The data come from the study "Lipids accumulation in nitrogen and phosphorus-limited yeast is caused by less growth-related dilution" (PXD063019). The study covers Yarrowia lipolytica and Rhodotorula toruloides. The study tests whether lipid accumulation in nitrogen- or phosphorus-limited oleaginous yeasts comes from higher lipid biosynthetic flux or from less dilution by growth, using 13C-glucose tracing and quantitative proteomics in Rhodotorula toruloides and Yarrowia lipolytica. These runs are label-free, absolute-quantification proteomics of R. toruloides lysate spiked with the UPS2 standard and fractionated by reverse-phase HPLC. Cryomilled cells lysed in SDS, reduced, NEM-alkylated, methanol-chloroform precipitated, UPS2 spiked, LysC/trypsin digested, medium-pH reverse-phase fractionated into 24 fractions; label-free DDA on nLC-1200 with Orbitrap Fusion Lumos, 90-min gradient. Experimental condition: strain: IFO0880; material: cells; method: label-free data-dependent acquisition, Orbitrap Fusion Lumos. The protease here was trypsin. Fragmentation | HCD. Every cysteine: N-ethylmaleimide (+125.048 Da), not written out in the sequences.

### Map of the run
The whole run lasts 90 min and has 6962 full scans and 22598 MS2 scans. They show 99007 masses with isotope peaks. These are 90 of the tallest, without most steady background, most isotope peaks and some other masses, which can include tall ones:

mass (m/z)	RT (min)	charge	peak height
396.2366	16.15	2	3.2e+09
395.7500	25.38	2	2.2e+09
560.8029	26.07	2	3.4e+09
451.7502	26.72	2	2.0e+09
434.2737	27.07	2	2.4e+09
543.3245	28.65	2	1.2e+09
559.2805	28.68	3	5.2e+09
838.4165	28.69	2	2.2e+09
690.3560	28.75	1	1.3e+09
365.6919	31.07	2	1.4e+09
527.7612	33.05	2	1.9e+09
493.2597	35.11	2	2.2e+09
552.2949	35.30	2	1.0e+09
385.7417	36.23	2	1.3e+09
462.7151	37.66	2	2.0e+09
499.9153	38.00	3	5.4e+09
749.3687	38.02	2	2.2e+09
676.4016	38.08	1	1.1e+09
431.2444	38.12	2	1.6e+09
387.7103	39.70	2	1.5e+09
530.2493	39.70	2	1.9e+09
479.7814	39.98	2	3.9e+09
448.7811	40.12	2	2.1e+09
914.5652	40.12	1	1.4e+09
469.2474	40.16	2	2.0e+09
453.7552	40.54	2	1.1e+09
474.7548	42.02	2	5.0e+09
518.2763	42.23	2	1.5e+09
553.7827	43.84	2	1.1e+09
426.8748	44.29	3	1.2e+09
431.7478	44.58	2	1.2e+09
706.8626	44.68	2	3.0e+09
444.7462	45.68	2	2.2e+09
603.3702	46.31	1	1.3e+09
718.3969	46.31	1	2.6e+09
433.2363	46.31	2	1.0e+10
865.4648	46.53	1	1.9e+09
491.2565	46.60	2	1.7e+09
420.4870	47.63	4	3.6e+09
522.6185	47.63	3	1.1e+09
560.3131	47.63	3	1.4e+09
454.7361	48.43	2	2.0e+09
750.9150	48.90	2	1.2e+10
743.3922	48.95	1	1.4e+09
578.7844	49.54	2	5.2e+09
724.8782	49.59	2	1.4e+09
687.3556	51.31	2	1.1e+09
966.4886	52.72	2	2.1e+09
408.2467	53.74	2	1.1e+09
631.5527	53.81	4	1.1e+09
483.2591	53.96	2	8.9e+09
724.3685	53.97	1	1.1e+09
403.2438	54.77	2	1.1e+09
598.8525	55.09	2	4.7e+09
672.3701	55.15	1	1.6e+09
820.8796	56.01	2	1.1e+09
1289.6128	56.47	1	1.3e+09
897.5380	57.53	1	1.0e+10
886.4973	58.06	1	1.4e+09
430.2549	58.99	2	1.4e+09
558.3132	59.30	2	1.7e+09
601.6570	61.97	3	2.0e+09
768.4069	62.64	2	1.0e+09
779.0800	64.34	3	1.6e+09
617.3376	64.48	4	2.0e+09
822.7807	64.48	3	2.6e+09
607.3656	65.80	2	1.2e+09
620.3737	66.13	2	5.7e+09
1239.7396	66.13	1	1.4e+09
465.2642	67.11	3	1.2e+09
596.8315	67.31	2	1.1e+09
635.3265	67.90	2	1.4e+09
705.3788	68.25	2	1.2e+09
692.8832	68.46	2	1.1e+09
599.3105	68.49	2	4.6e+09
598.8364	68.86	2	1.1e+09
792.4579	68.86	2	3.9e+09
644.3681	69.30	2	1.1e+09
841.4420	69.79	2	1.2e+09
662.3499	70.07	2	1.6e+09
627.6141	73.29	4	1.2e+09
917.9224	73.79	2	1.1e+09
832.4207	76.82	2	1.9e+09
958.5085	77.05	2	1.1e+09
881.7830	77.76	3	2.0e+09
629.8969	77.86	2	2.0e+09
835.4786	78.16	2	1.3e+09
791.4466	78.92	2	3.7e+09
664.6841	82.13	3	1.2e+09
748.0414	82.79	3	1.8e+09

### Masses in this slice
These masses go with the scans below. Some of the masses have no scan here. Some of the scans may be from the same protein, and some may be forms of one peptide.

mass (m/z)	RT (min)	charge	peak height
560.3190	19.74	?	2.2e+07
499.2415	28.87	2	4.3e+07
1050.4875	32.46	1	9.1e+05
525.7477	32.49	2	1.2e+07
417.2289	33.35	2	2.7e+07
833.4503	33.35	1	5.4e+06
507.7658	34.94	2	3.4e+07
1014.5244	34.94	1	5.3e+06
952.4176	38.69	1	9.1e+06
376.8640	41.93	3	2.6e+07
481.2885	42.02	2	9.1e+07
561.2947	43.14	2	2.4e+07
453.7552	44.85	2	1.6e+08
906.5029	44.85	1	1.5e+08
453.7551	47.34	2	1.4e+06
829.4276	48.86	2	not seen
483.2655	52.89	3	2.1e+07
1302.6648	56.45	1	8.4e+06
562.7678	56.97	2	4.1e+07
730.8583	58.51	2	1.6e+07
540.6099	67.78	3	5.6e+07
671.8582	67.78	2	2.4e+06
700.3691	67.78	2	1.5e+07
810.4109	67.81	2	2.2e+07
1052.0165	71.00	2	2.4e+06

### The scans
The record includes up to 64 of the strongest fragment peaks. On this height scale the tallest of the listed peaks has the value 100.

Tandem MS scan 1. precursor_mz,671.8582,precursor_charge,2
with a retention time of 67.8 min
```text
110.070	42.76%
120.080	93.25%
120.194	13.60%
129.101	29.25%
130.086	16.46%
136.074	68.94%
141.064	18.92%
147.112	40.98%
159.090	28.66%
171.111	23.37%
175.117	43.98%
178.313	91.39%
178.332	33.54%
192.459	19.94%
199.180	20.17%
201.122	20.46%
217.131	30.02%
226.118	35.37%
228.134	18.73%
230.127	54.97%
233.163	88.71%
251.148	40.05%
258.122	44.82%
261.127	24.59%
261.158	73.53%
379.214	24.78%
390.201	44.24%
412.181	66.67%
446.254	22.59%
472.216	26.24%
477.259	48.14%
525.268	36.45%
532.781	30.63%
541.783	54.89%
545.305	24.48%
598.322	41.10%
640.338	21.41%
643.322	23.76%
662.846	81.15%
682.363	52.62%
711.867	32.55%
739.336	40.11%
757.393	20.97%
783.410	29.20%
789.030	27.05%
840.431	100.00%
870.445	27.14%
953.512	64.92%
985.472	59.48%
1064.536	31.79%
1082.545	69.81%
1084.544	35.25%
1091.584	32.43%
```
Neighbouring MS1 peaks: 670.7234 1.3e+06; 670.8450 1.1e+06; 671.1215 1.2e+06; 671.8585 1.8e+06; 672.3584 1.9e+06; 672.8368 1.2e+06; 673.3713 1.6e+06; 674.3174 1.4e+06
Putative IDs:
1) FLELGTHADALR [99%]
Interpreted peaks:
```text
110.070	42.76% Imm-H
120.080	93.25% Imm-F
120.194	13.60% none
129.101	29.25% none
130.086	16.46% none
136.074	68.94% none
141.064	18.92% none
147.112	40.98% none
159.090	28.66% none
171.111	23.37% internal LG
175.117	43.98% y1
178.313	91.39% none
178.332	33.54% none
192.459	19.94% none
199.180	20.17% none
201.122	20.46% none
217.131	30.02% none
226.118	35.37% none
228.134	18.73% none
230.127	54.97% none
233.163	88.71% a2
251.148	40.05% none
258.122	44.82% none
261.127	24.59% none
261.158	73.53% b2
379.214	24.78% none
390.201	44.24% b3
412.181	66.67% none
446.254	22.59% none
472.216	26.24% none
477.259	48.14% y9++
525.268	36.45% none
532.781	30.63% y10-H2O++
541.783	54.89% y10++
545.305	24.48% y5
598.322	41.10% y11++
640.338	21.41% none
643.322	23.76% none
662.846	81.15% precursor-H2O++
682.363	52.62% y6
711.867	32.55% none
739.336	40.11% none
757.393	20.97% none
783.410	29.20% y7
789.030	27.05% none
840.431	100.00% y8
870.445	27.14% none
953.512	64.92% y9
985.472	59.48% none
1064.536	31.79% y10-H2O
1082.545	69.81% y10
1084.544	35.25% none
1091.584	32.43% none
```

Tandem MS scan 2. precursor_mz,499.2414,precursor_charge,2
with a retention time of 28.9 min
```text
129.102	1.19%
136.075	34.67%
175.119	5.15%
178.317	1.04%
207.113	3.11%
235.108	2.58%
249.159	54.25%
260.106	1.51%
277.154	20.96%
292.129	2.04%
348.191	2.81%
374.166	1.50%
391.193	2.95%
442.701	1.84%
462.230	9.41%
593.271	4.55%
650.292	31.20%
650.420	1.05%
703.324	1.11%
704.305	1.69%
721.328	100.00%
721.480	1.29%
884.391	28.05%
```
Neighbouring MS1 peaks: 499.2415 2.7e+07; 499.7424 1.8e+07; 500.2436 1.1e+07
Putative IDs:
1) IYAGMASER [99%]
Interpreted peaks:
```text
129.102	1.19% none
136.075	34.67% Imm-Y
175.119	5.15% y1
178.317	1.04% none
207.113	3.11% internal YA-CO
235.108	2.58% internal YA
249.159	54.25% a2
260.106	1.51% internal AGM
277.154	20.96% b2
292.129	2.04% internal YAG
348.191	2.81% b3
374.166	1.50% y3-NH3
391.193	2.95% y3
442.701	1.84% y8++
462.230	9.41% y4
593.271	4.55% y5
650.292	31.20% y6
650.420	1.05% none
703.324	1.11% y7-H2O
704.305	1.69% y7-NH3
721.328	100.00% y7
721.480	1.29% none
884.391	28.05% y8
```

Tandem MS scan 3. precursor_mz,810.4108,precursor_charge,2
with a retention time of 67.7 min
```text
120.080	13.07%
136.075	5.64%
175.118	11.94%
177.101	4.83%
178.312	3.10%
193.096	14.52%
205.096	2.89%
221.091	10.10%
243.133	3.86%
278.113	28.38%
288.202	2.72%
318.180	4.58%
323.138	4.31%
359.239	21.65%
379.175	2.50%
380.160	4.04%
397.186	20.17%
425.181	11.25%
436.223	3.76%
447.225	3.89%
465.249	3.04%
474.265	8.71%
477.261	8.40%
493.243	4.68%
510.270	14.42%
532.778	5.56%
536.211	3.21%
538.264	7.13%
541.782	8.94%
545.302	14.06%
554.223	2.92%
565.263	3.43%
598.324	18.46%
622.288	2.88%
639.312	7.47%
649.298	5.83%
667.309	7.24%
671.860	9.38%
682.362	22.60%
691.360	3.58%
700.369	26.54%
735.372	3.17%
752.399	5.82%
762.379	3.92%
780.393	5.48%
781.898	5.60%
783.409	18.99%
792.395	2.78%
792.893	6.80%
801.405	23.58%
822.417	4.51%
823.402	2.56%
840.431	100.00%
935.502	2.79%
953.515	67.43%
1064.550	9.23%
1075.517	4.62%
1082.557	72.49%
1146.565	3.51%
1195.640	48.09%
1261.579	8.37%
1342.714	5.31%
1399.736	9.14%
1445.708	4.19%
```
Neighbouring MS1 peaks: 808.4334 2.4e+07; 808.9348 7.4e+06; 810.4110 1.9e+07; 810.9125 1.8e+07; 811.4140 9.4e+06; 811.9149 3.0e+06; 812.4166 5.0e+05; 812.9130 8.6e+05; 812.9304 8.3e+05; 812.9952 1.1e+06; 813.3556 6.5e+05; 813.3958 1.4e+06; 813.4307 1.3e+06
Against scan 1, this peptide measures about 277.11 Da heavier. The peaks in common include scan 1's y6, y7, y8, y9, y9++, y10, y10++ and y11++. Shifted by that mass: scan 1's b2 to 538.26 (b5 here), b3 to 667.31 (b6 here).
Putative IDs:
1) GYGFLELGTHADALR [99%]
Interpreted peaks:
```text
120.080	13.07% Imm-F
136.075	5.64% Imm-Y
175.118	11.94% y1
177.101	4.83% internal GF-CO
178.312	3.10% none
193.096	14.52% a2
205.096	2.89% internal GF
221.091	10.10% b2
243.133	3.86% internal LE
278.113	28.38% b3
288.202	2.72% y2
318.180	4.58% internal GFL
323.138	4.31% none
359.239	21.65% y3
379.175	2.50% none
380.160	4.04% none
397.186	20.17% a4
425.181	11.25% b4
436.223	3.76% none
447.225	3.89% internal GFLE
465.249	3.04% none
474.265	8.71% y4
477.261	8.40% y9++
493.243	4.68% none
510.270	14.42% a5
532.778	5.56% y10-H2O++
536.211	3.21% none
538.264	7.13% b5
541.782	8.94% y10++
545.302	14.06% y5
554.223	2.92% none
565.263	3.43% none
598.324	18.46% y11++
622.288	2.88% b12-H2O++
639.312	7.47% a6
649.298	5.83% b6-H2O
667.309	7.24% b6
671.860	9.38% y12++
682.362	22.60% y6
691.360	3.58% y13-H2O++
700.369	26.54% y13++
735.372	3.17% none
752.399	5.82% a7
762.379	3.92% b7-H2O
780.393	5.48% b7
781.898	5.60% y14++
783.409	18.99% y7
792.395	2.78% none
792.893	6.80% none
801.405	23.58% precursor-H2O++
822.417	4.51% y8-H2O
823.402	2.56% y8-NH3
840.431	100.00% y8
935.502	2.79% y9-H2O
953.515	67.43% y9
1064.550	9.23% y10-H2O
1075.517	4.62% b10
1082.557	72.49% y10
1146.565	3.51% b11
1195.640	48.09% y11
1261.579	8.37% b12
1342.714	5.31% y12
1399.736	9.14% y13
1445.708	4.19% b14
```

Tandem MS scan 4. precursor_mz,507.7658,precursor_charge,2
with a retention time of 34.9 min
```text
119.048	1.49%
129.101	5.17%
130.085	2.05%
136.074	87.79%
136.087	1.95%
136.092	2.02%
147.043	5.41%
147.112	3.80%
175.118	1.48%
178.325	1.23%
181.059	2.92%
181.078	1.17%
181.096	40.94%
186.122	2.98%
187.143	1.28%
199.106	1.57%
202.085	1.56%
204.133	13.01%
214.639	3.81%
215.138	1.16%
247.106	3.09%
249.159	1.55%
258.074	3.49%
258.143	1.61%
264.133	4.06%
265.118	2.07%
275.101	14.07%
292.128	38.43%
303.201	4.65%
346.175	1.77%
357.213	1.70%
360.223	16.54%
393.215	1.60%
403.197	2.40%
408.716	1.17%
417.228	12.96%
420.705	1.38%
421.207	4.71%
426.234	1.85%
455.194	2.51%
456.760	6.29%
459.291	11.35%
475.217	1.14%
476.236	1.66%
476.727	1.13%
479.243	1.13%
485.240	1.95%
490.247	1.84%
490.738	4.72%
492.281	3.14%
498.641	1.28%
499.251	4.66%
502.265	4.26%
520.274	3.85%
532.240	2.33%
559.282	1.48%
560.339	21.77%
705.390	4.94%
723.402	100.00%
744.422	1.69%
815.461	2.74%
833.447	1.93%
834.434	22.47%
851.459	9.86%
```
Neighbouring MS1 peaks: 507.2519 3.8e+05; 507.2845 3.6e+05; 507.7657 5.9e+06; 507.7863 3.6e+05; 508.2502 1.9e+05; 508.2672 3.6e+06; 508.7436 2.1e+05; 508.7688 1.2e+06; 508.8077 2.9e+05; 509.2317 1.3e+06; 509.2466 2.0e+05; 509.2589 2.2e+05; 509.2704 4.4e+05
Putative IDs:
1) YQYTVGVGK [99%]
Interpreted peaks:
```text
119.048	1.49% none
129.101	5.17% y1-H2O
130.085	2.05% y1-NH3
136.074	87.79% Imm-Y
136.087	1.95% none
136.092	2.02% none
147.043	5.41% none
147.112	3.80% y1
175.118	1.48% none
178.325	1.23% none
181.059	2.92% none
181.078	1.17% none
181.096	40.94% none
186.122	2.98% y2-H2O
187.143	1.28% none
199.106	1.57% none
202.085	1.56% none
204.133	13.01% y2
214.639	3.81% none
215.138	1.16% none
247.106	3.09% internal YT-H2O
249.159	1.55% none
258.074	3.49% none
258.143	1.61% internal TVG
264.133	4.06% a2
265.118	2.07% internal YT
275.101	14.07% b2-NH3
292.128	38.43% b2
303.201	4.65% y3
346.175	1.77% none
357.213	1.70% internal TVGV
360.223	16.54% y4
393.215	1.60% none
403.197	2.40% none
408.716	1.17% none
417.228	12.96% y8-H2O++
420.705	1.38% none
421.207	4.71% internal YTVG
426.234	1.85% y8++
455.194	2.51% b3
456.760	6.29% none
459.291	11.35% y5
475.217	1.14% none
476.236	1.66% none
476.727	1.13% none
479.243	1.13% none
485.240	1.95% none
490.247	1.84% none
490.738	4.72% none
492.281	3.14% none
498.641	1.28% none
499.251	4.66% precursor-NH3++
502.265	4.26% none
520.274	3.85% none
532.240	2.33% none
559.282	1.48% none
560.339	21.77% y6
705.390	4.94% y7-H2O
723.402	100.00% y7
744.422	1.69% none
815.461	2.74% none
833.447	1.93% y8-H2O
834.434	22.47% y8-NH3
851.459	9.86% y8
```

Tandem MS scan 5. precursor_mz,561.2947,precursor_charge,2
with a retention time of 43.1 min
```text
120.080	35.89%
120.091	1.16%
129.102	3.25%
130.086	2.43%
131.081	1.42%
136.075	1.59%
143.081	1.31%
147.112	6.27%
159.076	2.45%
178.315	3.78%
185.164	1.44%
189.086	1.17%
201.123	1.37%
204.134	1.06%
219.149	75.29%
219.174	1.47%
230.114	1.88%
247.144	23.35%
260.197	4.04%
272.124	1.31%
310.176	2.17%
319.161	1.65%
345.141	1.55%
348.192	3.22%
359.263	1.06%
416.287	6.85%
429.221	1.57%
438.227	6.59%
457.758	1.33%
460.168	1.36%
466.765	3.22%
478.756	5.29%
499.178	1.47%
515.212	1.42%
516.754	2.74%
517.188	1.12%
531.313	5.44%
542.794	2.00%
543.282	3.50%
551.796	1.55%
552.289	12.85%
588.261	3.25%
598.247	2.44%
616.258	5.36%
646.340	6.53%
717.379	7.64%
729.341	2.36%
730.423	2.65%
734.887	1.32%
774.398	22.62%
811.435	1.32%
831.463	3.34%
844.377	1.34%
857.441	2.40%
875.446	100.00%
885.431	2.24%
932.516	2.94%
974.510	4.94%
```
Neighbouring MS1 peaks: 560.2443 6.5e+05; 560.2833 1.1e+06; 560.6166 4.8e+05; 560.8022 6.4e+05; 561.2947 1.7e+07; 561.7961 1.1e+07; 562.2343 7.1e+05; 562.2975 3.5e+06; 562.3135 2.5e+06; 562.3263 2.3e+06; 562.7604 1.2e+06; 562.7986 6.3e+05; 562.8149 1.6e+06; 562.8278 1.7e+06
Putative IDs:
1) FVTGADDGVIK [99%]
Interpreted peaks:
```text
120.080	35.89% Imm-F
120.091	1.16% none
129.102	3.25% y1-H2O
130.086	2.43% y1-NH3
131.081	1.42% internal TG-CO
136.075	1.59% none
143.081	1.31% none
147.112	6.27% y1
159.076	2.45% internal TG
178.315	3.78% none
185.164	1.44% none
189.086	1.17% none
201.123	1.37% internal VT
204.134	1.06% none
219.149	75.29% a2
219.174	1.47% none
230.114	1.88% internal TGA
247.144	23.35% b2
260.197	4.04% y2
272.124	1.31% internal DGV
310.176	2.17% none
319.161	1.65% none
345.141	1.55% internal TGAD
348.192	3.22% b3
359.263	1.06% y3
416.287	6.85% y4
429.221	1.57% y9-H2O++
438.227	6.59% y9++
457.758	1.33% none
460.168	1.36% none
466.765	3.22% none
478.756	5.29% y10-H2O++
499.178	1.47% none
515.212	1.42% none
516.754	2.74% none
517.188	1.12% none
531.313	5.44% y5
542.794	2.00% none
543.282	3.50% none
551.796	1.55% none
552.289	12.85% precursor-H2O++
588.261	3.25% none
598.247	2.44% none
616.258	5.36% none
646.340	6.53% y6
717.379	7.64% y7
729.341	2.36% none
730.423	2.65% none
734.887	1.32% none
774.398	22.62% y8
811.435	1.32% none
831.463	3.34% none
844.377	1.34% b9-H2O
857.441	2.40% y9-H2O
875.446	100.00% y9
885.431	2.24% none
932.516	2.94% none
974.510	4.94% y10
```

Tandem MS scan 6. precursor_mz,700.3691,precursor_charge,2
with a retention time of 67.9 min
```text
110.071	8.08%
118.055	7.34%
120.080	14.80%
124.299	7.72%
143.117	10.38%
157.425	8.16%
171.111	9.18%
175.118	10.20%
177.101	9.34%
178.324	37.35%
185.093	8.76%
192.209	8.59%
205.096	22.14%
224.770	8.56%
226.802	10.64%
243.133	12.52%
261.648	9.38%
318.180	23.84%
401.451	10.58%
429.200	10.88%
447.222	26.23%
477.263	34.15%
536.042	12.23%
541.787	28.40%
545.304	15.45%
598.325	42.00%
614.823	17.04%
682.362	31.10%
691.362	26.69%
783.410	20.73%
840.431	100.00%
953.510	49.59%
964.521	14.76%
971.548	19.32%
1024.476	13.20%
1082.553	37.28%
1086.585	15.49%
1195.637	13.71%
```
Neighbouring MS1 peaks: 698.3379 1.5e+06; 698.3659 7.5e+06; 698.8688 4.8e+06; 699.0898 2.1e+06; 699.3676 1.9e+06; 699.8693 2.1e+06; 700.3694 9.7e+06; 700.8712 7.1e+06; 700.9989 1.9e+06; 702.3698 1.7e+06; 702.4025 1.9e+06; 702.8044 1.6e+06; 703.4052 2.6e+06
Compared with scan 1, the neutral mass is about 57.02 Da heavier. The two peak together, so the shorter may have broken off the longer in the ion source. Shared peaks include that scan's y6, y7, y8, y9, y9++, y10, y10++ and y11++. Shifted by that mass: scan 1's b2 to 318.18 (b3 here), b3 to 447.22 (b4 here).
Putative IDs:
1) GFLELGTHADALR [99%]
Interpreted peaks:
```text
110.071	8.08% Imm-H
118.055	7.34% none
120.080	14.80% Imm-F
124.299	7.72% none
143.117	10.38% internal LG-CO
157.425	8.16% none
171.111	9.18% internal LG
175.118	10.20% y1
177.101	9.34% a2
178.324	37.35% none
185.093	8.76% none
192.209	8.59% none
205.096	22.14% b2
224.770	8.56% none
226.802	10.64% none
243.133	12.52% internal LE
261.648	9.38% none
318.180	23.84% b3
401.451	10.58% none
429.200	10.88% none
447.222	26.23% b4
477.263	34.15% y9++
536.042	12.23% none
541.787	28.40% y10++
545.304	15.45% y5
598.325	42.00% y11++
614.823	17.04% none
682.362	31.10% y6
691.362	26.69% precursor-H2O++
783.410	20.73% y7
840.431	100.00% y8
953.510	49.59% y9
964.521	14.76% none
971.548	19.32% none
1024.476	13.20% none
1082.553	37.28% y10
1086.585	15.49% none
1195.637	13.71% y11
```

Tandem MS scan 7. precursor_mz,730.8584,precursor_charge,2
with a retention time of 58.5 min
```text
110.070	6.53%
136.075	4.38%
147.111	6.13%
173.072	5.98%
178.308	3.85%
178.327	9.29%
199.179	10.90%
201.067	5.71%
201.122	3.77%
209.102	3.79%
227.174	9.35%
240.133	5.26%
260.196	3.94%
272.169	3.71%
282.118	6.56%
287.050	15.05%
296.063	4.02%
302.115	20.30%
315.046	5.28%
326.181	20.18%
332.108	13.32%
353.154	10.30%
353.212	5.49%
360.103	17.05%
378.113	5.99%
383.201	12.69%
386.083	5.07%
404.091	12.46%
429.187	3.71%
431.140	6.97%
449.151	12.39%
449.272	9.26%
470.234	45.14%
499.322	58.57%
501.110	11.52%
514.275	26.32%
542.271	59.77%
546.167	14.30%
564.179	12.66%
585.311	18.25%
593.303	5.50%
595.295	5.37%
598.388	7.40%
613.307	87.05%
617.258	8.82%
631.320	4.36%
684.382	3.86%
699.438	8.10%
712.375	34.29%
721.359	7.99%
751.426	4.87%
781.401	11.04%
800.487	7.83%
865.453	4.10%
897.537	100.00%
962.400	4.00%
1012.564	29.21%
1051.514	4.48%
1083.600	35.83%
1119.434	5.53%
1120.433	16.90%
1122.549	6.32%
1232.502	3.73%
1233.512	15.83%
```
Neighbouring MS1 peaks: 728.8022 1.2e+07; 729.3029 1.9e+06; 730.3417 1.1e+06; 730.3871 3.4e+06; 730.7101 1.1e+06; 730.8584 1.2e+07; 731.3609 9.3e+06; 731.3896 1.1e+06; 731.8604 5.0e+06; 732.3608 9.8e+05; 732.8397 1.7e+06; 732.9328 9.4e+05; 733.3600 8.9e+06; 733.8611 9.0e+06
Putative IDs:
1) CM(+15.99)ADPTTVPAAIK with an M+2 precursor [90%]
Interpreted peaks:
```text
110.070	6.53% none
136.075	4.38% none
147.111	6.13% y1
173.072	5.98% none
178.308	3.85% none
178.327	9.29% none
199.179	10.90% none
201.067	5.71% a1
201.122	3.77% none
209.102	3.79% none
227.174	9.35% none
240.133	5.26% internal PAA
260.196	3.94% y2
272.169	3.71% none
282.118	6.56% none
287.050	15.05% none
296.063	4.02% none
302.115	20.30% none
315.046	5.28% none
326.181	20.18% none
332.108	13.32% none
353.154	10.30% none
353.212	5.49% none
360.103	17.05% none
378.113	5.99% none
383.201	12.69% none
386.083	5.07% none
404.091	12.46% none
429.187	3.71% none
431.140	6.97% none
449.151	12.39% none
449.272	9.26% y9++
470.234	45.14% none
499.322	58.57% y5
501.110	11.52% none
514.275	26.32% none
542.271	59.77% none
546.167	14.30% none
564.179	12.66% none
585.311	18.25% none
593.303	5.50% none
595.295	5.37% none
598.388	7.40% y6
613.307	87.05% none
617.258	8.82% none
631.320	4.36% none
684.382	3.86% none
699.438	8.10% y7
712.375	34.29% none
721.359	7.99% none
751.426	4.87% none
781.401	11.04% none
800.487	7.83% y8
865.453	4.10% none
897.537	100.00% y9
962.400	4.00% none
1012.564	29.21% y10
1051.514	4.48% none
1083.600	35.83% y11
1119.434	5.53% none
1120.433	16.90% none
1122.549	6.32% none
1232.502	3.73% none
1233.512	15.83% none
```

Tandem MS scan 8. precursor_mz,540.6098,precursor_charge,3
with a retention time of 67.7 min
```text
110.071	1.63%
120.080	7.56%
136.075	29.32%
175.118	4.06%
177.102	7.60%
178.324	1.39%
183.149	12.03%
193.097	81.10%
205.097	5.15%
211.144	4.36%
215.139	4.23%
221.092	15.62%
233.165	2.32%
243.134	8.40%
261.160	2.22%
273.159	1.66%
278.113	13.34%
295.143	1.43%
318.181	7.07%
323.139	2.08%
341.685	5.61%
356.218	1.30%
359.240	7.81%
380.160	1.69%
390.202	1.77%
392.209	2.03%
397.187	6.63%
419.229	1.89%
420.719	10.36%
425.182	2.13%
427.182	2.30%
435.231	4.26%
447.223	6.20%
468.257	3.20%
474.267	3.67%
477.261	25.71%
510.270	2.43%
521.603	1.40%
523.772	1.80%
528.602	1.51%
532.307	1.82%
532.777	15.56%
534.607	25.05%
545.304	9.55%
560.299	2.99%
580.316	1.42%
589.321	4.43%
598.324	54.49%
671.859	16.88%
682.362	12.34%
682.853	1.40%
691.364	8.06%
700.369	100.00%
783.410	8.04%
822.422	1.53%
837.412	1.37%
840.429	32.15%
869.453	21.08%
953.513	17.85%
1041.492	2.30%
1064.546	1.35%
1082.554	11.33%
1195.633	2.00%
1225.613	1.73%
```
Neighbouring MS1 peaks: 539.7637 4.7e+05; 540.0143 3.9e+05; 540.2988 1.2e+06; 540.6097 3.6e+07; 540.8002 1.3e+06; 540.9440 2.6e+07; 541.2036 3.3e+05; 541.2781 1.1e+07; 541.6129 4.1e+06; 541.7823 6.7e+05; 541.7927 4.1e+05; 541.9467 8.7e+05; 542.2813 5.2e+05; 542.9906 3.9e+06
Same neutral mass as scan 3, in a different charge state and at about the same time. The peaks in common include that scan's y8, y9, y9++, y10, y11, y11++, y12++ and y13++.
Putative IDs:
1) GYGFLELGTHADALR [99%]
Interpreted peaks:
```text
110.071	1.63% Imm-H
120.080	7.56% Imm-F
136.075	29.32% Imm-Y
175.118	4.06% y1
177.102	7.60% internal GF-CO
178.324	1.39% none
183.149	12.03% none
193.097	81.10% a2
205.097	5.15% internal GF
211.144	4.36% none
215.139	4.23% internal LE-CO
221.092	15.62% b2
233.165	2.32% internal FL-CO
243.134	8.40% internal LE
261.160	2.22% internal FL
273.159	1.66% y5++
278.113	13.34% b3
295.143	1.43% none
318.181	7.07% internal GFL
323.139	2.08% none
341.685	5.61% y6++
356.218	1.30% internal LEL
359.240	7.81% y3
380.160	1.69% none
390.202	1.77% internal FLE
392.209	2.03% y7++
397.187	6.63% a4
419.229	1.89% none
420.719	10.36% y8++
425.182	2.13% b4
427.182	2.30% none
435.231	4.26% none
447.223	6.20% internal GFLE
468.257	3.20% y9-H2O++
474.267	3.67% y4
477.261	25.71% y9++
510.270	2.43% none
521.603	1.40% y14+++
523.772	1.80% none
528.602	1.51% none
532.307	1.82% none
532.777	15.56% y10-H2O++
534.607	25.05% precursor-H2O+++
545.304	9.55% y5
560.299	2.99% none
580.316	1.42% none
589.321	4.43% y11-H2O++
598.324	54.49% y11++
671.859	16.88% y12++
682.362	12.34% y6
682.853	1.40% none
691.364	8.06% y13-H2O++
700.369	100.00% y13++
783.410	8.04% y7
822.422	1.53% y8-H2O
837.412	1.37% b8
840.429	32.15% y8
869.453	21.08% none
953.513	17.85% y9
1041.492	2.30% none
1064.546	1.35% y10-H2O
1082.554	11.33% y10
1195.633	2.00% y11
1225.613	1.73% none
```

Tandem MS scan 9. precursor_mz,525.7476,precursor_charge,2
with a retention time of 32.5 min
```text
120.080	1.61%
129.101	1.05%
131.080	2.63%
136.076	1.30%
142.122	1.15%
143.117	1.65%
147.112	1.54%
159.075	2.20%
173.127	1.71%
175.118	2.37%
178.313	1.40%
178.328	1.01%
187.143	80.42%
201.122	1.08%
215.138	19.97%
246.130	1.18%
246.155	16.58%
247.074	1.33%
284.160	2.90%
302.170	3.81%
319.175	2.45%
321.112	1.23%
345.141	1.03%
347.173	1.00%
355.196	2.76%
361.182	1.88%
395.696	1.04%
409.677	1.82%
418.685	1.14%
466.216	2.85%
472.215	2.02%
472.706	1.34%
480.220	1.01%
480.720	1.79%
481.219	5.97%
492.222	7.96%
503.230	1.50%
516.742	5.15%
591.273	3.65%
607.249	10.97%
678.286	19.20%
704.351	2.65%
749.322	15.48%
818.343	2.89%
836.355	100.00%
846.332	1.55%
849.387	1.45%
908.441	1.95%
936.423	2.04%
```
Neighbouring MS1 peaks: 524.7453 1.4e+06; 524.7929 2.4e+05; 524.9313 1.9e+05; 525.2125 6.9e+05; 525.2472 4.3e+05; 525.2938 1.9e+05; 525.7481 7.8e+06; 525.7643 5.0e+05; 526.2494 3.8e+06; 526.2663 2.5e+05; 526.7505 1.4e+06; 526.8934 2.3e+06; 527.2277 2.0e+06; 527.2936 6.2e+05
Putative IDs:
1) TLSAADMDAR [99%]
Interpreted peaks:
```text
120.080	1.61% none
129.101	1.05% none
131.080	2.63% internal SA-CO
136.076	1.30% none
142.122	1.15% none
143.117	1.65% none
147.112	1.54% none
159.075	2.20% internal SA
173.127	1.71% internal LS-CO
175.118	2.37% y1
178.313	1.40% none
178.328	1.01% none
187.143	80.42% a2
201.122	1.08% internal LS
215.138	19.97% b2
246.130	1.18% none
246.155	16.58% y2
247.074	1.33% internal DM
284.160	2.90% b3-H2O
302.170	3.81% b3
319.175	2.45% none
321.112	1.23% none
345.141	1.03% internal SAAD
347.173	1.00% none
355.196	2.76% b4-H2O
361.182	1.88% y3
395.696	1.04% none
409.677	1.82% y8-H2O++
418.685	1.14% y8++
466.216	2.85% y9-H2O++
472.215	2.02% none
472.706	1.34% none
480.220	1.01% none
480.720	1.79% none
481.219	5.97% none
492.222	7.96% y4
503.230	1.50% none
516.742	5.15% precursor-H2O++
591.273	3.65% none
607.249	10.97% y5
678.286	19.20% y6
704.351	2.65% none
749.322	15.48% y7
818.343	2.89% y8-H2O
836.355	100.00% y8
846.332	1.55% none
849.387	1.45% none
908.441	1.95% none
936.423	2.04% none
```

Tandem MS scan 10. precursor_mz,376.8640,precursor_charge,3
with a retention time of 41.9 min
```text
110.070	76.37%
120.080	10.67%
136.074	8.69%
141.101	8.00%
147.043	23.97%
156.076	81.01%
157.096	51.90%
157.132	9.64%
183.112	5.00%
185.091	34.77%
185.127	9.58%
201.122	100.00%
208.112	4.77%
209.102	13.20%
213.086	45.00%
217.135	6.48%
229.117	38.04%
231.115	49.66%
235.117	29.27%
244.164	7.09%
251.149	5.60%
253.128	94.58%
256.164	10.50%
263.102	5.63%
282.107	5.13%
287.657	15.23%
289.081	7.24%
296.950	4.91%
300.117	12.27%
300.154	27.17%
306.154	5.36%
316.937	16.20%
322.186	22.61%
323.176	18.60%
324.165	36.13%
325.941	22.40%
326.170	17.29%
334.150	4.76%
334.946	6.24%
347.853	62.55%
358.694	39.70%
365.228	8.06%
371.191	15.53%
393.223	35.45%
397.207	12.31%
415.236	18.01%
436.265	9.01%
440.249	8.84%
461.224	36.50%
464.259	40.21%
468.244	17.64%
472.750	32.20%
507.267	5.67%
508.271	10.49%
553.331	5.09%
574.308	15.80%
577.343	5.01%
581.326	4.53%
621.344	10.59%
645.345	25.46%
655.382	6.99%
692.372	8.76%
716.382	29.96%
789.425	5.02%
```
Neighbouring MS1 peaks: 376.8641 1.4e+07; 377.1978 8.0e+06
Putative IDs:
1) SPDLAALHAPH [99%]
Interpreted peaks:
```text
110.070	76.37% Imm-H
120.080	10.67% none
136.074	8.69% none
141.101	8.00% none
147.043	23.97% none
156.076	81.01% y1
157.096	51.90% a2
157.132	9.64% internal LA-CO
183.112	5.00% none
185.091	34.77% b2
185.127	9.58% internal LA
201.122	100.00% internal DL-CO
208.112	4.77% none
209.102	13.20% internal HA
213.086	45.00% internal PD
217.135	6.48% none
229.117	38.04% internal DL
231.115	49.66% y4++
235.117	29.27% y2-H2O
244.164	7.09% none
251.149	5.60% internal LH
253.128	94.58% y2
256.164	10.50% internal LAA
263.102	5.63% none
282.107	5.13% b3-H2O
287.657	15.23% y5++
289.081	7.24% none
296.950	4.91% none
300.117	12.27% b3
300.154	27.17% internal DLA
306.154	5.36% y3-H2O
316.937	16.20% none
322.186	22.61% internal ALH
323.176	18.60% y6++
324.165	36.13% y3
325.941	22.40% none
326.170	17.29% internal PDL
334.150	4.76% none
334.946	6.24% none
347.853	62.55% y10+++
358.694	39.70% y7++
365.228	8.06% none
371.191	15.53% precursor-NH3+++
393.223	35.45% internal AALH
397.207	12.31% internal PDLA
415.236	18.01% y8++
436.265	9.01% none
440.249	8.84% none
461.224	36.50% y4
464.259	40.21% none
468.244	17.64% internal PDLAA
472.750	32.20% y9++
507.267	5.67% none
508.271	10.49% none
553.331	5.09% none
574.308	15.80% y5
577.343	5.01% none
581.326	4.53% internal PDLAAL
621.344	10.59% none
645.345	25.46% y6
655.382	6.99% none
692.372	8.76% none
716.382	29.96% y7
789.425	5.02% none
```

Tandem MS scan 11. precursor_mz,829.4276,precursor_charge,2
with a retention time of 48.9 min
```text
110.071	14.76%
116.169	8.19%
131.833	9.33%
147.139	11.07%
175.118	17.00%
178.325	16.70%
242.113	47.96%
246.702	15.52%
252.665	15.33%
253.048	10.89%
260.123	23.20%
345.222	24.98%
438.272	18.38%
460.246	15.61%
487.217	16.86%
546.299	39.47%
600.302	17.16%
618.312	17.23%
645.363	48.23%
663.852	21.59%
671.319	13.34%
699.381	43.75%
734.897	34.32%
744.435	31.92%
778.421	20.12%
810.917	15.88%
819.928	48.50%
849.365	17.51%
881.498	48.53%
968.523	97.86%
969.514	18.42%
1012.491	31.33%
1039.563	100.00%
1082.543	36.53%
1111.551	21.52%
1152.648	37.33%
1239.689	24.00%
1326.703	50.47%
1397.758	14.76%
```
Putative IDs:
1) TSAASSLASHVVSNGLR with an M+1 precursor [90%]
Interpreted peaks:
```text
110.071	14.76% Imm-H
116.169	8.19% none
131.833	9.33% none
147.139	11.07% none
175.118	17.00% y1
178.325	16.70% none
242.113	47.96% b3-H2O
246.702	15.52% none
252.665	15.33% none
253.048	10.89% none
260.123	23.20% b3
345.222	24.98% y3
438.272	18.38% none
460.246	15.61% none
487.217	16.86% b6-H2O
546.299	39.47% y5
600.302	17.16% b7-H2O
618.312	17.23% b7
645.363	48.23% y6
663.852	21.59% y13++
671.319	13.34% none
699.381	43.75% y14++
734.897	34.32% y15++
744.435	31.92% y7
778.421	20.12% y16++
810.917	15.88% none
819.928	48.50% precursor-H2O++
849.365	17.51% none
881.498	48.53% y8
968.523	97.86% y9
969.514	18.42% none
1012.491	31.33% b11
1039.563	100.00% y10
1082.543	36.53% none
1111.551	21.52% none
1152.648	37.33% y11
1239.689	24.00% y12
1326.703	50.47% y13
1397.758	14.76% y14
```

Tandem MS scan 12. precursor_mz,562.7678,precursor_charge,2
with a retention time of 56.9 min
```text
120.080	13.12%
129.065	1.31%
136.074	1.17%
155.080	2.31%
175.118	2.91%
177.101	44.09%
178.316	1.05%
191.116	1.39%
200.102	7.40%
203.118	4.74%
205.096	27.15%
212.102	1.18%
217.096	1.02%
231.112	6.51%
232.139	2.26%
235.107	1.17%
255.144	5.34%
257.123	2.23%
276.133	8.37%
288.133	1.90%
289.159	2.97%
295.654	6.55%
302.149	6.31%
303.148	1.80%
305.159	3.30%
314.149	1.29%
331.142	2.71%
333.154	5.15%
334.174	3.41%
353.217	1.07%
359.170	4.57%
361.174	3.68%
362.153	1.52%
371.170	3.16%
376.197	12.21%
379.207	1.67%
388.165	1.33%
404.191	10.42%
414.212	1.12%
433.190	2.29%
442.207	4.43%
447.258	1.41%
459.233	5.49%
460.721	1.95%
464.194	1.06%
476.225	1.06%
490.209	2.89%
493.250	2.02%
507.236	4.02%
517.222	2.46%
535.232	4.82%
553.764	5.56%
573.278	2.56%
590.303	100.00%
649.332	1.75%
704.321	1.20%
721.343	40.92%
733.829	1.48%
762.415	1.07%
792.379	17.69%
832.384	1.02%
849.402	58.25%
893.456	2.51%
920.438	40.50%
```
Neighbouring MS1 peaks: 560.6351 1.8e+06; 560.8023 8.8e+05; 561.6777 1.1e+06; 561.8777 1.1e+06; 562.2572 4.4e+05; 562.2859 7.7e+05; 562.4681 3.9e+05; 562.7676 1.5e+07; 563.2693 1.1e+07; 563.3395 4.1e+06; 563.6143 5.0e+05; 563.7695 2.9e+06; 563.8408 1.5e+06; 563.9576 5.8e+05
Putative IDs:
1) GFAGAMPNFGR [99%]
Interpreted peaks:
```text
120.080	13.12% Imm-F
129.065	1.31% internal AG
136.074	1.17% none
155.080	2.31% none
175.118	2.91% y1
177.101	44.09% a2
178.316	1.05% none
191.116	1.39% none
200.102	7.40% internal AGA
203.118	4.74% none
205.096	27.15% b2
212.102	1.18% internal PN
217.096	1.02% none
231.112	6.51% none
232.139	2.26% y2
235.107	1.17% none
255.144	5.34% none
257.123	2.23% none
276.133	8.37% b3
288.133	1.90% none
289.159	2.97% none
295.654	6.55% y5++
302.149	6.31% none
303.148	1.80% none
305.159	3.30% a4
314.149	1.29% none
331.142	2.71% internal AGAM
333.154	5.15% b4
334.174	3.41% none
353.217	1.07% none
359.170	4.57% internal PNF
361.174	3.68% y6++
362.153	1.52% none
371.170	3.16% none
376.197	12.21% a5
379.207	1.67% y3
388.165	1.33% none
404.191	10.42% b5
414.212	1.12% none
433.190	2.29% none
442.207	4.43% none
447.258	1.41% none
459.233	5.49% none
460.721	1.95% y9++
464.194	1.06% none
476.225	1.06% y4-NH3
490.209	2.89% internal MPNF
493.250	2.02% y4
507.236	4.02% a6
517.222	2.46% b6-H2O
535.232	4.82% b6
553.764	5.56% precursor-H2O++
573.278	2.56% y5-NH3
590.303	100.00% y5
649.332	1.75% none
704.321	1.20% y6-NH3
721.343	40.92% y6
733.829	1.48% none
762.415	1.07% none
792.379	17.69% y7
832.384	1.02% none
849.402	58.25% y8
893.456	2.51% none
920.438	40.50% y9
```

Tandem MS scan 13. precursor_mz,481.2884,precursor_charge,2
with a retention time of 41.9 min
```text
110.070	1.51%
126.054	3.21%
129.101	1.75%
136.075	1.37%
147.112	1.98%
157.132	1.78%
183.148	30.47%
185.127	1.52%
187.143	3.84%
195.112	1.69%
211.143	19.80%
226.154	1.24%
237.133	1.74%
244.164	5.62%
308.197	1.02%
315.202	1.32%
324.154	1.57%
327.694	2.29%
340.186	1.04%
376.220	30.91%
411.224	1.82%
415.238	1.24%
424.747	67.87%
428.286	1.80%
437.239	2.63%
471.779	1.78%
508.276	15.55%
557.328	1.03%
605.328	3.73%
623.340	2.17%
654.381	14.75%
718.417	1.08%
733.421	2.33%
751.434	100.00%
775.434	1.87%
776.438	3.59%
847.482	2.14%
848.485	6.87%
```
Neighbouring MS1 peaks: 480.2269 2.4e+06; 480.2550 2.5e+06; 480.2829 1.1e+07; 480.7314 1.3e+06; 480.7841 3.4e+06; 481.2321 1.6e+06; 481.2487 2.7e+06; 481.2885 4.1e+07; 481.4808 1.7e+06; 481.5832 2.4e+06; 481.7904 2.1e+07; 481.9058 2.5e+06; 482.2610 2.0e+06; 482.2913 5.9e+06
Putative IDs:
1) LPPPELAPK [99%]
Interpreted peaks:
```text
110.070	1.51% none
126.054	3.21% none
129.101	1.75% y1-H2O
136.075	1.37% none
147.112	1.98% y1
157.132	1.78% internal LA-CO
183.148	30.47% a2
185.127	1.52% internal LA
187.143	3.84% none
195.112	1.69% internal PP
211.143	19.80% b2
226.154	1.24% y2-H2O
237.133	1.74% none
244.164	5.62% y2
308.197	1.02% b3
315.202	1.32% y3
324.154	1.57% internal PPE
327.694	2.29% y6++
340.186	1.04% internal PEL
376.220	30.91% y7++
411.224	1.82% internal PELA
415.238	1.24% none
424.747	67.87% y8++
428.286	1.80% y4
437.239	2.63% internal PPEL
471.779	1.78% none
508.276	15.55% internal PPELA
557.328	1.03% y5
605.328	3.73% internal PPPELA
623.340	2.17% none
654.381	14.75% y6
718.417	1.08% b7
733.421	2.33% y7-H2O
751.434	100.00% y7
775.434	1.87% none
776.438	3.59% none
847.482	2.14% none
848.485	6.87% y8
```

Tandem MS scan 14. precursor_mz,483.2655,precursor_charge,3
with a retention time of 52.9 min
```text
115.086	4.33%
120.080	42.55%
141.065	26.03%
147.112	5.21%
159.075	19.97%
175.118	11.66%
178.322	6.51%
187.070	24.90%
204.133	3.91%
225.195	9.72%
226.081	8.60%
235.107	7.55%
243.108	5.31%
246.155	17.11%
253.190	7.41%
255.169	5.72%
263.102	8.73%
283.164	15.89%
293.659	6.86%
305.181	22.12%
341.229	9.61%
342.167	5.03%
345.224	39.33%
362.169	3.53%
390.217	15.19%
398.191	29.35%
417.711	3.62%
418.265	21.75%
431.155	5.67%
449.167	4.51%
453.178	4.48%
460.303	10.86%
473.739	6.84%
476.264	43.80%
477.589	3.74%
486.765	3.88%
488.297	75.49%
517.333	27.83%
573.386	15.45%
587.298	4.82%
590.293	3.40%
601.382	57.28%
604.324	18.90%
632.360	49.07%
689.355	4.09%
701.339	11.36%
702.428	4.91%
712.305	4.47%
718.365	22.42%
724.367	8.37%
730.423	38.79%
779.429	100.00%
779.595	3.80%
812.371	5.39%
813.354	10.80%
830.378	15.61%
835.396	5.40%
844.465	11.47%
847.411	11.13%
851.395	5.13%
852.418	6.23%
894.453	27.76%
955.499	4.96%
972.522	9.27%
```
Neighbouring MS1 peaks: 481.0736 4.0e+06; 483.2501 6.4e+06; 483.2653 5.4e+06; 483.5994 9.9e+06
Putative IDs:
1) RLAFIENQMVAR [80%]
2) RIAFIENQMVAR [20%]
Mass alone cannot separate the I and L versions.
Interpreted peaks (first sequence):
```text
115.086	4.33% none
120.080	42.55% Imm-F
141.065	26.03% none
147.112	5.21% none
159.075	19.97% none
175.118	11.66% y1
178.322	6.51% none
187.070	24.90% none
204.133	3.91% none
225.195	9.72% none
226.081	8.60% none
235.107	7.55% none
243.108	5.31% internal NQ
246.155	17.11% y2
253.190	7.41% none
255.169	5.72% none
263.102	8.73% none
283.164	15.89% none
293.659	6.86% none
305.181	22.12% none
341.229	9.61% b3
342.167	5.03% none
345.224	39.33% y3
362.169	3.53% none
390.217	15.19% none
398.191	29.35% none
417.711	3.62% none
418.265	21.75% none
431.155	5.67% none
449.167	4.51% none
453.178	4.48% none
460.303	10.86% a4
473.739	6.84% none
476.264	43.80% y4
477.589	3.74% precursor-NH3+++
486.765	3.88% b8++
488.297	75.49% b4
517.333	27.83% none
573.386	15.45% a5
587.298	4.82% y5-NH3
590.293	3.40% none
601.382	57.28% b5
604.324	18.90% y5
632.360	49.07% none
689.355	4.09% none
701.339	11.36% y6-NH3
702.428	4.91% a6
712.305	4.47% none
718.365	22.42% y6
724.367	8.37% none
730.423	38.79% b6
779.429	100.00% none
779.595	3.80% none
812.371	5.39% none
813.354	10.80% none
830.378	15.61% y7-NH3
835.396	5.40% none
844.465	11.47% b7
847.411	11.13% y7
851.395	5.13% none
852.418	6.23% none
894.453	27.76% none
955.499	4.96% b8-NH3
972.522	9.27% b8
```
Likely interfering peptide: ADFDVLGTK, charge 2, m/z 483.25; its peaks: y1 147.11, b2 187.07, y3 305.18, y4 418.27, b4 449.17, y5 517.33, y6 632.36, y7 779.43, y8 894.45

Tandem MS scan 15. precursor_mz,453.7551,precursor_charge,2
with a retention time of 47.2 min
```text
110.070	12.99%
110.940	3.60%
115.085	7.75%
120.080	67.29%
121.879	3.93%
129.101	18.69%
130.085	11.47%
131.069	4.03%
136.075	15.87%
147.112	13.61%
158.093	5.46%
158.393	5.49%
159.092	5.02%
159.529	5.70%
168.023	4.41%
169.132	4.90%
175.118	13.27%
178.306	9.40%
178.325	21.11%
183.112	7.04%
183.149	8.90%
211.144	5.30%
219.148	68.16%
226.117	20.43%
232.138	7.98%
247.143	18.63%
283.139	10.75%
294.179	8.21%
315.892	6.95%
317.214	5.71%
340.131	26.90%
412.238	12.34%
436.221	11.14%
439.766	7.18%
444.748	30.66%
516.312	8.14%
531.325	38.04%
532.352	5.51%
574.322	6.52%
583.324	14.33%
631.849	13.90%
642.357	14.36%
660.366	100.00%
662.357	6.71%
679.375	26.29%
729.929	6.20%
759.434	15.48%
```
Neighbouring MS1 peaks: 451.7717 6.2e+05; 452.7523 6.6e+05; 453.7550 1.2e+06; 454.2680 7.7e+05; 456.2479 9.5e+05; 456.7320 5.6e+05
Putative IDs:
1) FVESIVGR [95%]
Interpreted peaks:
```text
110.070	12.99% none
110.940	3.60% none
115.085	7.75% none
120.080	67.29% Imm-F
121.879	3.93% none
129.101	18.69% none
130.085	11.47% none
131.069	4.03% none
136.075	15.87% none
147.112	13.61% none
158.093	5.46% y1-NH3
158.393	5.49% none
159.092	5.02% none
159.529	5.70% none
168.023	4.41% none
169.132	4.90% none
175.118	13.27% y1
178.306	9.40% none
178.325	21.11% none
183.112	7.04% none
183.149	8.90% none
211.144	5.30% none
219.148	68.16% a2
226.117	20.43% none
232.138	7.98% y2
247.143	18.63% b2
283.139	10.75% none
294.179	8.21% none
315.892	6.95% none
317.214	5.71% none
340.131	26.90% none
412.238	12.34% none
436.221	11.14% none
439.766	7.18% none
444.748	30.66% precursor-H2O++
516.312	8.14% none
531.325	38.04% y5
532.352	5.51% none
574.322	6.52% none
583.324	14.33% none
631.849	13.90% none
642.357	14.36% y6-H2O
660.366	100.00% y6
662.357	6.71% none
679.375	26.29% none
729.929	6.20% none
759.434	15.48% y7
```

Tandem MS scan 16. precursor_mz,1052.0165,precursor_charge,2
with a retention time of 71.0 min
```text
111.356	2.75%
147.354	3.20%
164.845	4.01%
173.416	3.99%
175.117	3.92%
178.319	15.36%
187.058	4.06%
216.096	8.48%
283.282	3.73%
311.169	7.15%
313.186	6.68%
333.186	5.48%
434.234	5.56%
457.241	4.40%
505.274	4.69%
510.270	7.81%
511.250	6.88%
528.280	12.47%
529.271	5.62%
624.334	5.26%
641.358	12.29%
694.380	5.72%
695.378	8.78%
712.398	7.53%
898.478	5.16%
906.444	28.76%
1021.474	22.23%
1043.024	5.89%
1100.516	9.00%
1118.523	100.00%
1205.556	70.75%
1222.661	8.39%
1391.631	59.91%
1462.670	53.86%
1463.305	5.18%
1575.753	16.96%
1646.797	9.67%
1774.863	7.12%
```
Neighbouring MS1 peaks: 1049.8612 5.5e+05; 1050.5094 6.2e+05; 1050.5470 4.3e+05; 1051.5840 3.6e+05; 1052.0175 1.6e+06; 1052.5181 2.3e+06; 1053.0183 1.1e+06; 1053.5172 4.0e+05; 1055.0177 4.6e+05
Putative IDs:
1) NTIQALAWSPN(+0.98)GNMVATASR [99%]
Interpreted peaks:
```text
111.356	2.75% none
147.354	3.20% none
164.845	4.01% none
173.416	3.99% none
175.117	3.92% y1
178.319	15.36% none
187.058	4.06% none
216.096	8.48% b2
283.282	3.73% none
311.169	7.15% b3-H2O
313.186	6.68% internal IQA
333.186	5.48% y3
434.234	5.56% y4
457.241	4.40% b4
505.274	4.69% y5
510.270	7.81% b5-H2O
511.250	6.88% b5-NH3
528.280	12.47% b5
529.271	5.62% none
624.334	5.26% b6-NH3
641.358	12.29% b6
694.380	5.72% b7-H2O
695.378	8.78% b7-NH3
712.398	7.53% b7
898.478	5.16% b8
906.444	28.76% y9
1021.474	22.23% y10
1043.024	5.89% precursor-H2O++
1100.516	9.00% y11-H2O
1118.523	100.00% y11
1205.556	70.75% y12
1222.661	8.39% none
1391.631	59.91% y13
1462.670	53.86% y14
1463.305	5.18% none
1575.753	16.96% y15
1646.797	9.67% y16
1774.863	7.12% y17
```

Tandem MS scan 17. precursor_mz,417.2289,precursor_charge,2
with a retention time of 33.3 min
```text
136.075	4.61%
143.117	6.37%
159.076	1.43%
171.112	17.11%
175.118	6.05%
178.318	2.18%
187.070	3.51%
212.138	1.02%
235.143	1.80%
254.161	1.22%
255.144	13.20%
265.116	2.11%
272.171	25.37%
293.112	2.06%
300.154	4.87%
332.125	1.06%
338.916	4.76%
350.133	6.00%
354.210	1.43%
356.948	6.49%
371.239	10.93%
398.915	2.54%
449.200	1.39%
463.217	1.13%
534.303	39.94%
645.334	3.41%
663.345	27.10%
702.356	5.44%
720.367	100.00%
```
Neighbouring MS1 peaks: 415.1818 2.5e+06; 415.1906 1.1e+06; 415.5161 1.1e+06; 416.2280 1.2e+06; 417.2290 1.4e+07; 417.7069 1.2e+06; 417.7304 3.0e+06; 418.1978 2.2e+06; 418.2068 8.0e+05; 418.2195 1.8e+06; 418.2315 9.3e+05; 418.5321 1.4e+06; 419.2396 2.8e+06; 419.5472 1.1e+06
Putative IDs:
1) LGEYVPR [99%]
Interpreted peaks:
```text
136.075	4.61% Imm-Y
143.117	6.37% a2
159.076	1.43% internal GE-CO
171.112	17.11% b2
175.118	6.05% y1
178.318	2.18% none
187.070	3.51% internal GE
212.138	1.02% none
235.143	1.80% none
254.161	1.22% y2-H2O
255.144	13.20% y2-NH3
265.116	2.11% internal EY-CO
272.171	25.37% y2
293.112	2.06% internal EY
300.154	4.87% b3
332.125	1.06% internal GEY-H2O
338.916	4.76% none
350.133	6.00% internal GEY
354.210	1.43% y3-NH3
356.948	6.49% none
371.239	10.93% y3
398.915	2.54% none
449.200	1.39% internal GEYV
463.217	1.13% b4
534.303	39.94% y4
645.334	3.41% y5-H2O
663.345	27.10% y5
702.356	5.44% y6-H2O
720.367	100.00% y6
```

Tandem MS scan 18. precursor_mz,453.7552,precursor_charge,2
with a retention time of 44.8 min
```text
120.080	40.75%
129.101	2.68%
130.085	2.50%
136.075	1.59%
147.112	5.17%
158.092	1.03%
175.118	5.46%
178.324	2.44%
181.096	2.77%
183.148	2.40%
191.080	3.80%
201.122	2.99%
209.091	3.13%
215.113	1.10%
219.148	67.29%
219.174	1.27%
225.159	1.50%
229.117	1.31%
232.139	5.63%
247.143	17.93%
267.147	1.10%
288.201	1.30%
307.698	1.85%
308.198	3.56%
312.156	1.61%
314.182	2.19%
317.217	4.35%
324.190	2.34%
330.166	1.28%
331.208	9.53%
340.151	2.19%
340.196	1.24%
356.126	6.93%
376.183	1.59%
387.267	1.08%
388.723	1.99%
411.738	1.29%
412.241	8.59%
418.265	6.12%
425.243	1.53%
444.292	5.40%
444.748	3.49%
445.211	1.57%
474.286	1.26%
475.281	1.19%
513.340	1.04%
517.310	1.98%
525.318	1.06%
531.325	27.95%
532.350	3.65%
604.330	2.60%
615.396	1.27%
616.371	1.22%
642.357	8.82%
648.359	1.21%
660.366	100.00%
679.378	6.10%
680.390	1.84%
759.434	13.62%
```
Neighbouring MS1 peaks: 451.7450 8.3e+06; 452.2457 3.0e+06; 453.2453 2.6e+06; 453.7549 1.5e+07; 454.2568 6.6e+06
The same precursor as scan 15, but 2 min earlier. Shared peaks include that scan's b2, y1, y2, y5, y6 and y7.
Putative IDs:
1) FVESIVGR [99%]
Interpreted peaks:
```text
120.080	40.75% Imm-F
129.101	2.68% none
130.085	2.50% none
136.075	1.59% none
147.112	5.17% none
158.092	1.03% y1-NH3
175.118	5.46% y1
178.324	2.44% none
181.096	2.77% none
183.148	2.40% none
191.080	3.80% none
201.122	2.99% internal SI
209.091	3.13% none
215.113	1.10% y2-NH3
219.148	67.29% a2
219.174	1.27% none
225.159	1.50% none
229.117	1.31% internal VE
232.139	5.63% y2
247.143	17.93% b2
267.147	1.10% none
288.201	1.30% none
307.698	1.85% none
308.198	3.56% none
312.156	1.61% internal ESI-H2O
314.182	2.19% y3-NH3
317.217	4.35% none
324.190	2.34% none
330.166	1.28% internal ESI
331.208	9.53% y3
340.151	2.19% none
340.196	1.24% none
356.126	6.93% none
376.183	1.59% b3
387.267	1.08% none
388.723	1.99% none
411.738	1.29% none
412.241	8.59% none
418.265	6.12% none
425.243	1.53% none
444.292	5.40% y4
444.748	3.49% precursor-H2O++
445.211	1.57% b4-H2O
474.286	1.26% none
475.281	1.19% none
513.340	1.04% none
517.310	1.98% none
525.318	1.06% none
531.325	27.95% y5
532.350	3.65% none
604.330	2.60% none
615.396	1.27% none
616.371	1.22% none
642.357	8.82% y6-H2O
648.359	1.21% none
660.366	100.00% y6
679.378	6.10% none
680.390	1.84% none
759.434	13.62% y7
```

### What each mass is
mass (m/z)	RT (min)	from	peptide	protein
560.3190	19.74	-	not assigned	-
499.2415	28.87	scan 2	IYAGMASER	BY PROTMAP: gi|342320658|gb|EGU12597.1| Ribosomal processing [Rhodotorula glutinis ATCC 204091] (A0A0K3CB04)
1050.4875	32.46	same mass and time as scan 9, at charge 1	TLSAADMDAR	BY PROTMAP: gi|342320658|gb|EGU12597.1| Ribosomal processing [Rhodotorula glutinis ATCC 204091] (A0A0K3CB04)
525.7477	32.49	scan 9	TLSAADMDAR	BY PROTMAP: gi|342320658|gb|EGU12597.1| Ribosomal processing [Rhodotorula glutinis ATCC 204091] (A0A0K3CB04)
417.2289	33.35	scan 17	LGEYVPR	BY PROTMAP: gi|472586193|gb|EMS23721.1| elongation factor 3 [Rhodosporidium toruloides NP11] gi|647397721|emb|CDR40957.1| RHTO0S05e09714g1_1 [Rhodosporidium toruloides] (A0A0K3CSR9)
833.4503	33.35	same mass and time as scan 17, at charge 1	LGEYVPR	BY PROTMAP: gi|472586193|gb|EMS23721.1| elongation factor 3 [Rhodosporidium toruloides NP11] gi|647397721|emb|CDR40957.1| RHTO0S05e09714g1_1 [Rhodosporidium toruloides] (A0A0K3CSR9)
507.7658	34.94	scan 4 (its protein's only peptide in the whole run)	YQYTVGVGK	Uncharacterized protein (A0A0K3C961) (rests on one peptide)
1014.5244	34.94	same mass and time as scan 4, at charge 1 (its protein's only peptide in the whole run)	YQYTVGVGK	Uncharacterized protein (A0A0K3C961) (rests on one peptide)
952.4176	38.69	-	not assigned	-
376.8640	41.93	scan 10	SPDLAALHAPH	BY PROTMAP: gi|472586193|gb|EMS23721.1| elongation factor 3 [Rhodosporidium toruloides NP11] gi|647397721|emb|CDR40957.1| RHTO0S05e09714g1_1 [Rhodosporidium toruloides] (A0A0K3CSR9)
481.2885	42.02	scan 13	LPPPELAPK	BY PROTMAP: gi|472586193|gb|EMS23721.1| elongation factor 3 [Rhodosporidium toruloides NP11] gi|647397721|emb|CDR40957.1| RHTO0S05e09714g1_1 [Rhodosporidium toruloides] (A0A0K3CSR9)
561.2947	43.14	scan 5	FVTGADDGVIK	Polyadenylation factor subunit 2 (A0A0K3CFR4)
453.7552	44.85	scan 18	FVESIVGR	BY PROTMAP: gi|472586193|gb|EMS23721.1| elongation factor 3 [Rhodosporidium toruloides NP11] gi|647397721|emb|CDR40957.1| RHTO0S05e09714g1_1 [Rhodosporidium toruloides] (A0A0K3CSR9)
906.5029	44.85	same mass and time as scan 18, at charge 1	FVESIVGR	BY PROTMAP: gi|472586193|gb|EMS23721.1| elongation factor 3 [Rhodosporidium toruloides NP11] gi|647397721|emb|CDR40957.1| RHTO0S05e09714g1_1 [Rhodosporidium toruloides] (A0A0K3CSR9)
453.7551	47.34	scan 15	FVESIVGR	BY PROTMAP: gi|472586193|gb|EMS23721.1| elongation factor 3 [Rhodosporidium toruloides NP11] gi|647397721|emb|CDR40957.1| RHTO0S05e09714g1_1 [Rhodosporidium toruloides] (A0A0K3CSR9)
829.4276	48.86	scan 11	TSAASSLASHVVSNGLR with an M+1 precursor	BY PROTMAP: gi|472586193|gb|EMS23721.1| elongation factor 3 [Rhodosporidium toruloides NP11] gi|647397721|emb|CDR40957.1| RHTO0S05e09714g1_1 [Rhodosporidium toruloides] (A0A0K3CSR9)
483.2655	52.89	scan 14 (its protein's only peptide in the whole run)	RLAFIENQMVAR (I or L uncertain)	Actin cross-linking (A0A0K3CM22) (rests on one peptide)
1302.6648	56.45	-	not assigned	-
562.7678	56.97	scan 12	GFAGAMPNFGR	Polyadenylation factor subunit 2 (A0A0K3CFR4)
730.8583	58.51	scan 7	CM(+15.99)ADPTTVPAAIK with an M+2 precursor	BY PROTMAP: gi|472586193|gb|EMS23721.1| elongation factor 3 [Rhodosporidium toruloides NP11] gi|647397721|emb|CDR40957.1| RHTO0S05e09714g1_1 [Rhodosporidium toruloides] (A0A0K3CSR9)
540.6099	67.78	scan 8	GYGFLELGTHADALR	BY PROTMAP: gi|342320658|gb|EGU12597.1| Ribosomal processing [Rhodotorula glutinis ATCC 204091] (A0A0K3CB04)
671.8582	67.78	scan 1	FLELGTHADALR	BY PROTMAP: gi|342320658|gb|EGU12597.1| Ribosomal processing [Rhodotorula glutinis ATCC 204091] (A0A0K3CB04)
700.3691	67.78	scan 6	GFLELGTHADALR	BY PROTMAP: gi|342320658|gb|EGU12597.1| Ribosomal processing [Rhodotorula glutinis ATCC 204091] (A0A0K3CB04)
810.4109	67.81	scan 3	GYGFLELGTHADALR	BY PROTMAP: gi|342320658|gb|EGU12597.1| Ribosomal processing [Rhodotorula glutinis ATCC 204091] (A0A0K3CB04)
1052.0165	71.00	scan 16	NTIQALAWSPN(+0.98)GNMVATASR	Polyadenylation factor subunit 2 (A0A0K3CFR4)

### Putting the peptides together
- Scans 1, 2, 3, 6, 8 and 9: 5 peptides of BY PROTMAP: gi|342320658|gb|EGU12597.1| Ribosomal processing [Rhodotorula glutinis ATCC 204091] (FGENESH: predicted gene_1.172, A0A0K3CB04). These scans cover residues 486-494, 775-784 and 902-916 of its 1132 residues.
- Scans 5, 12 and 16: 3 peptides of Polyadenylation factor subunit 2 (FGENESH: predicted gene_7.24, A0A0K3CFR4). These scans cover residues 231-241, 301-320 and 465-475 of its 633 residues.
- Scans 7, 10, 11, 13, 15, 17 and 18: 6 peptides of BY PROTMAP: gi|472586193|gb|EMS23721.1| elongation factor 3 [Rhodosporidium toruloides NP11] gi|647397721|emb|CDR40957.1| RHTO0S05e09714g1_1 [Rhodosporidium toruloides] (FGENESH: predicted gene_12.262, A0A0K3CSR9). These scans cover residues 30-46, 128-136, 176-182, 224-236, 287-297 and 815-822 of its 1117 residues.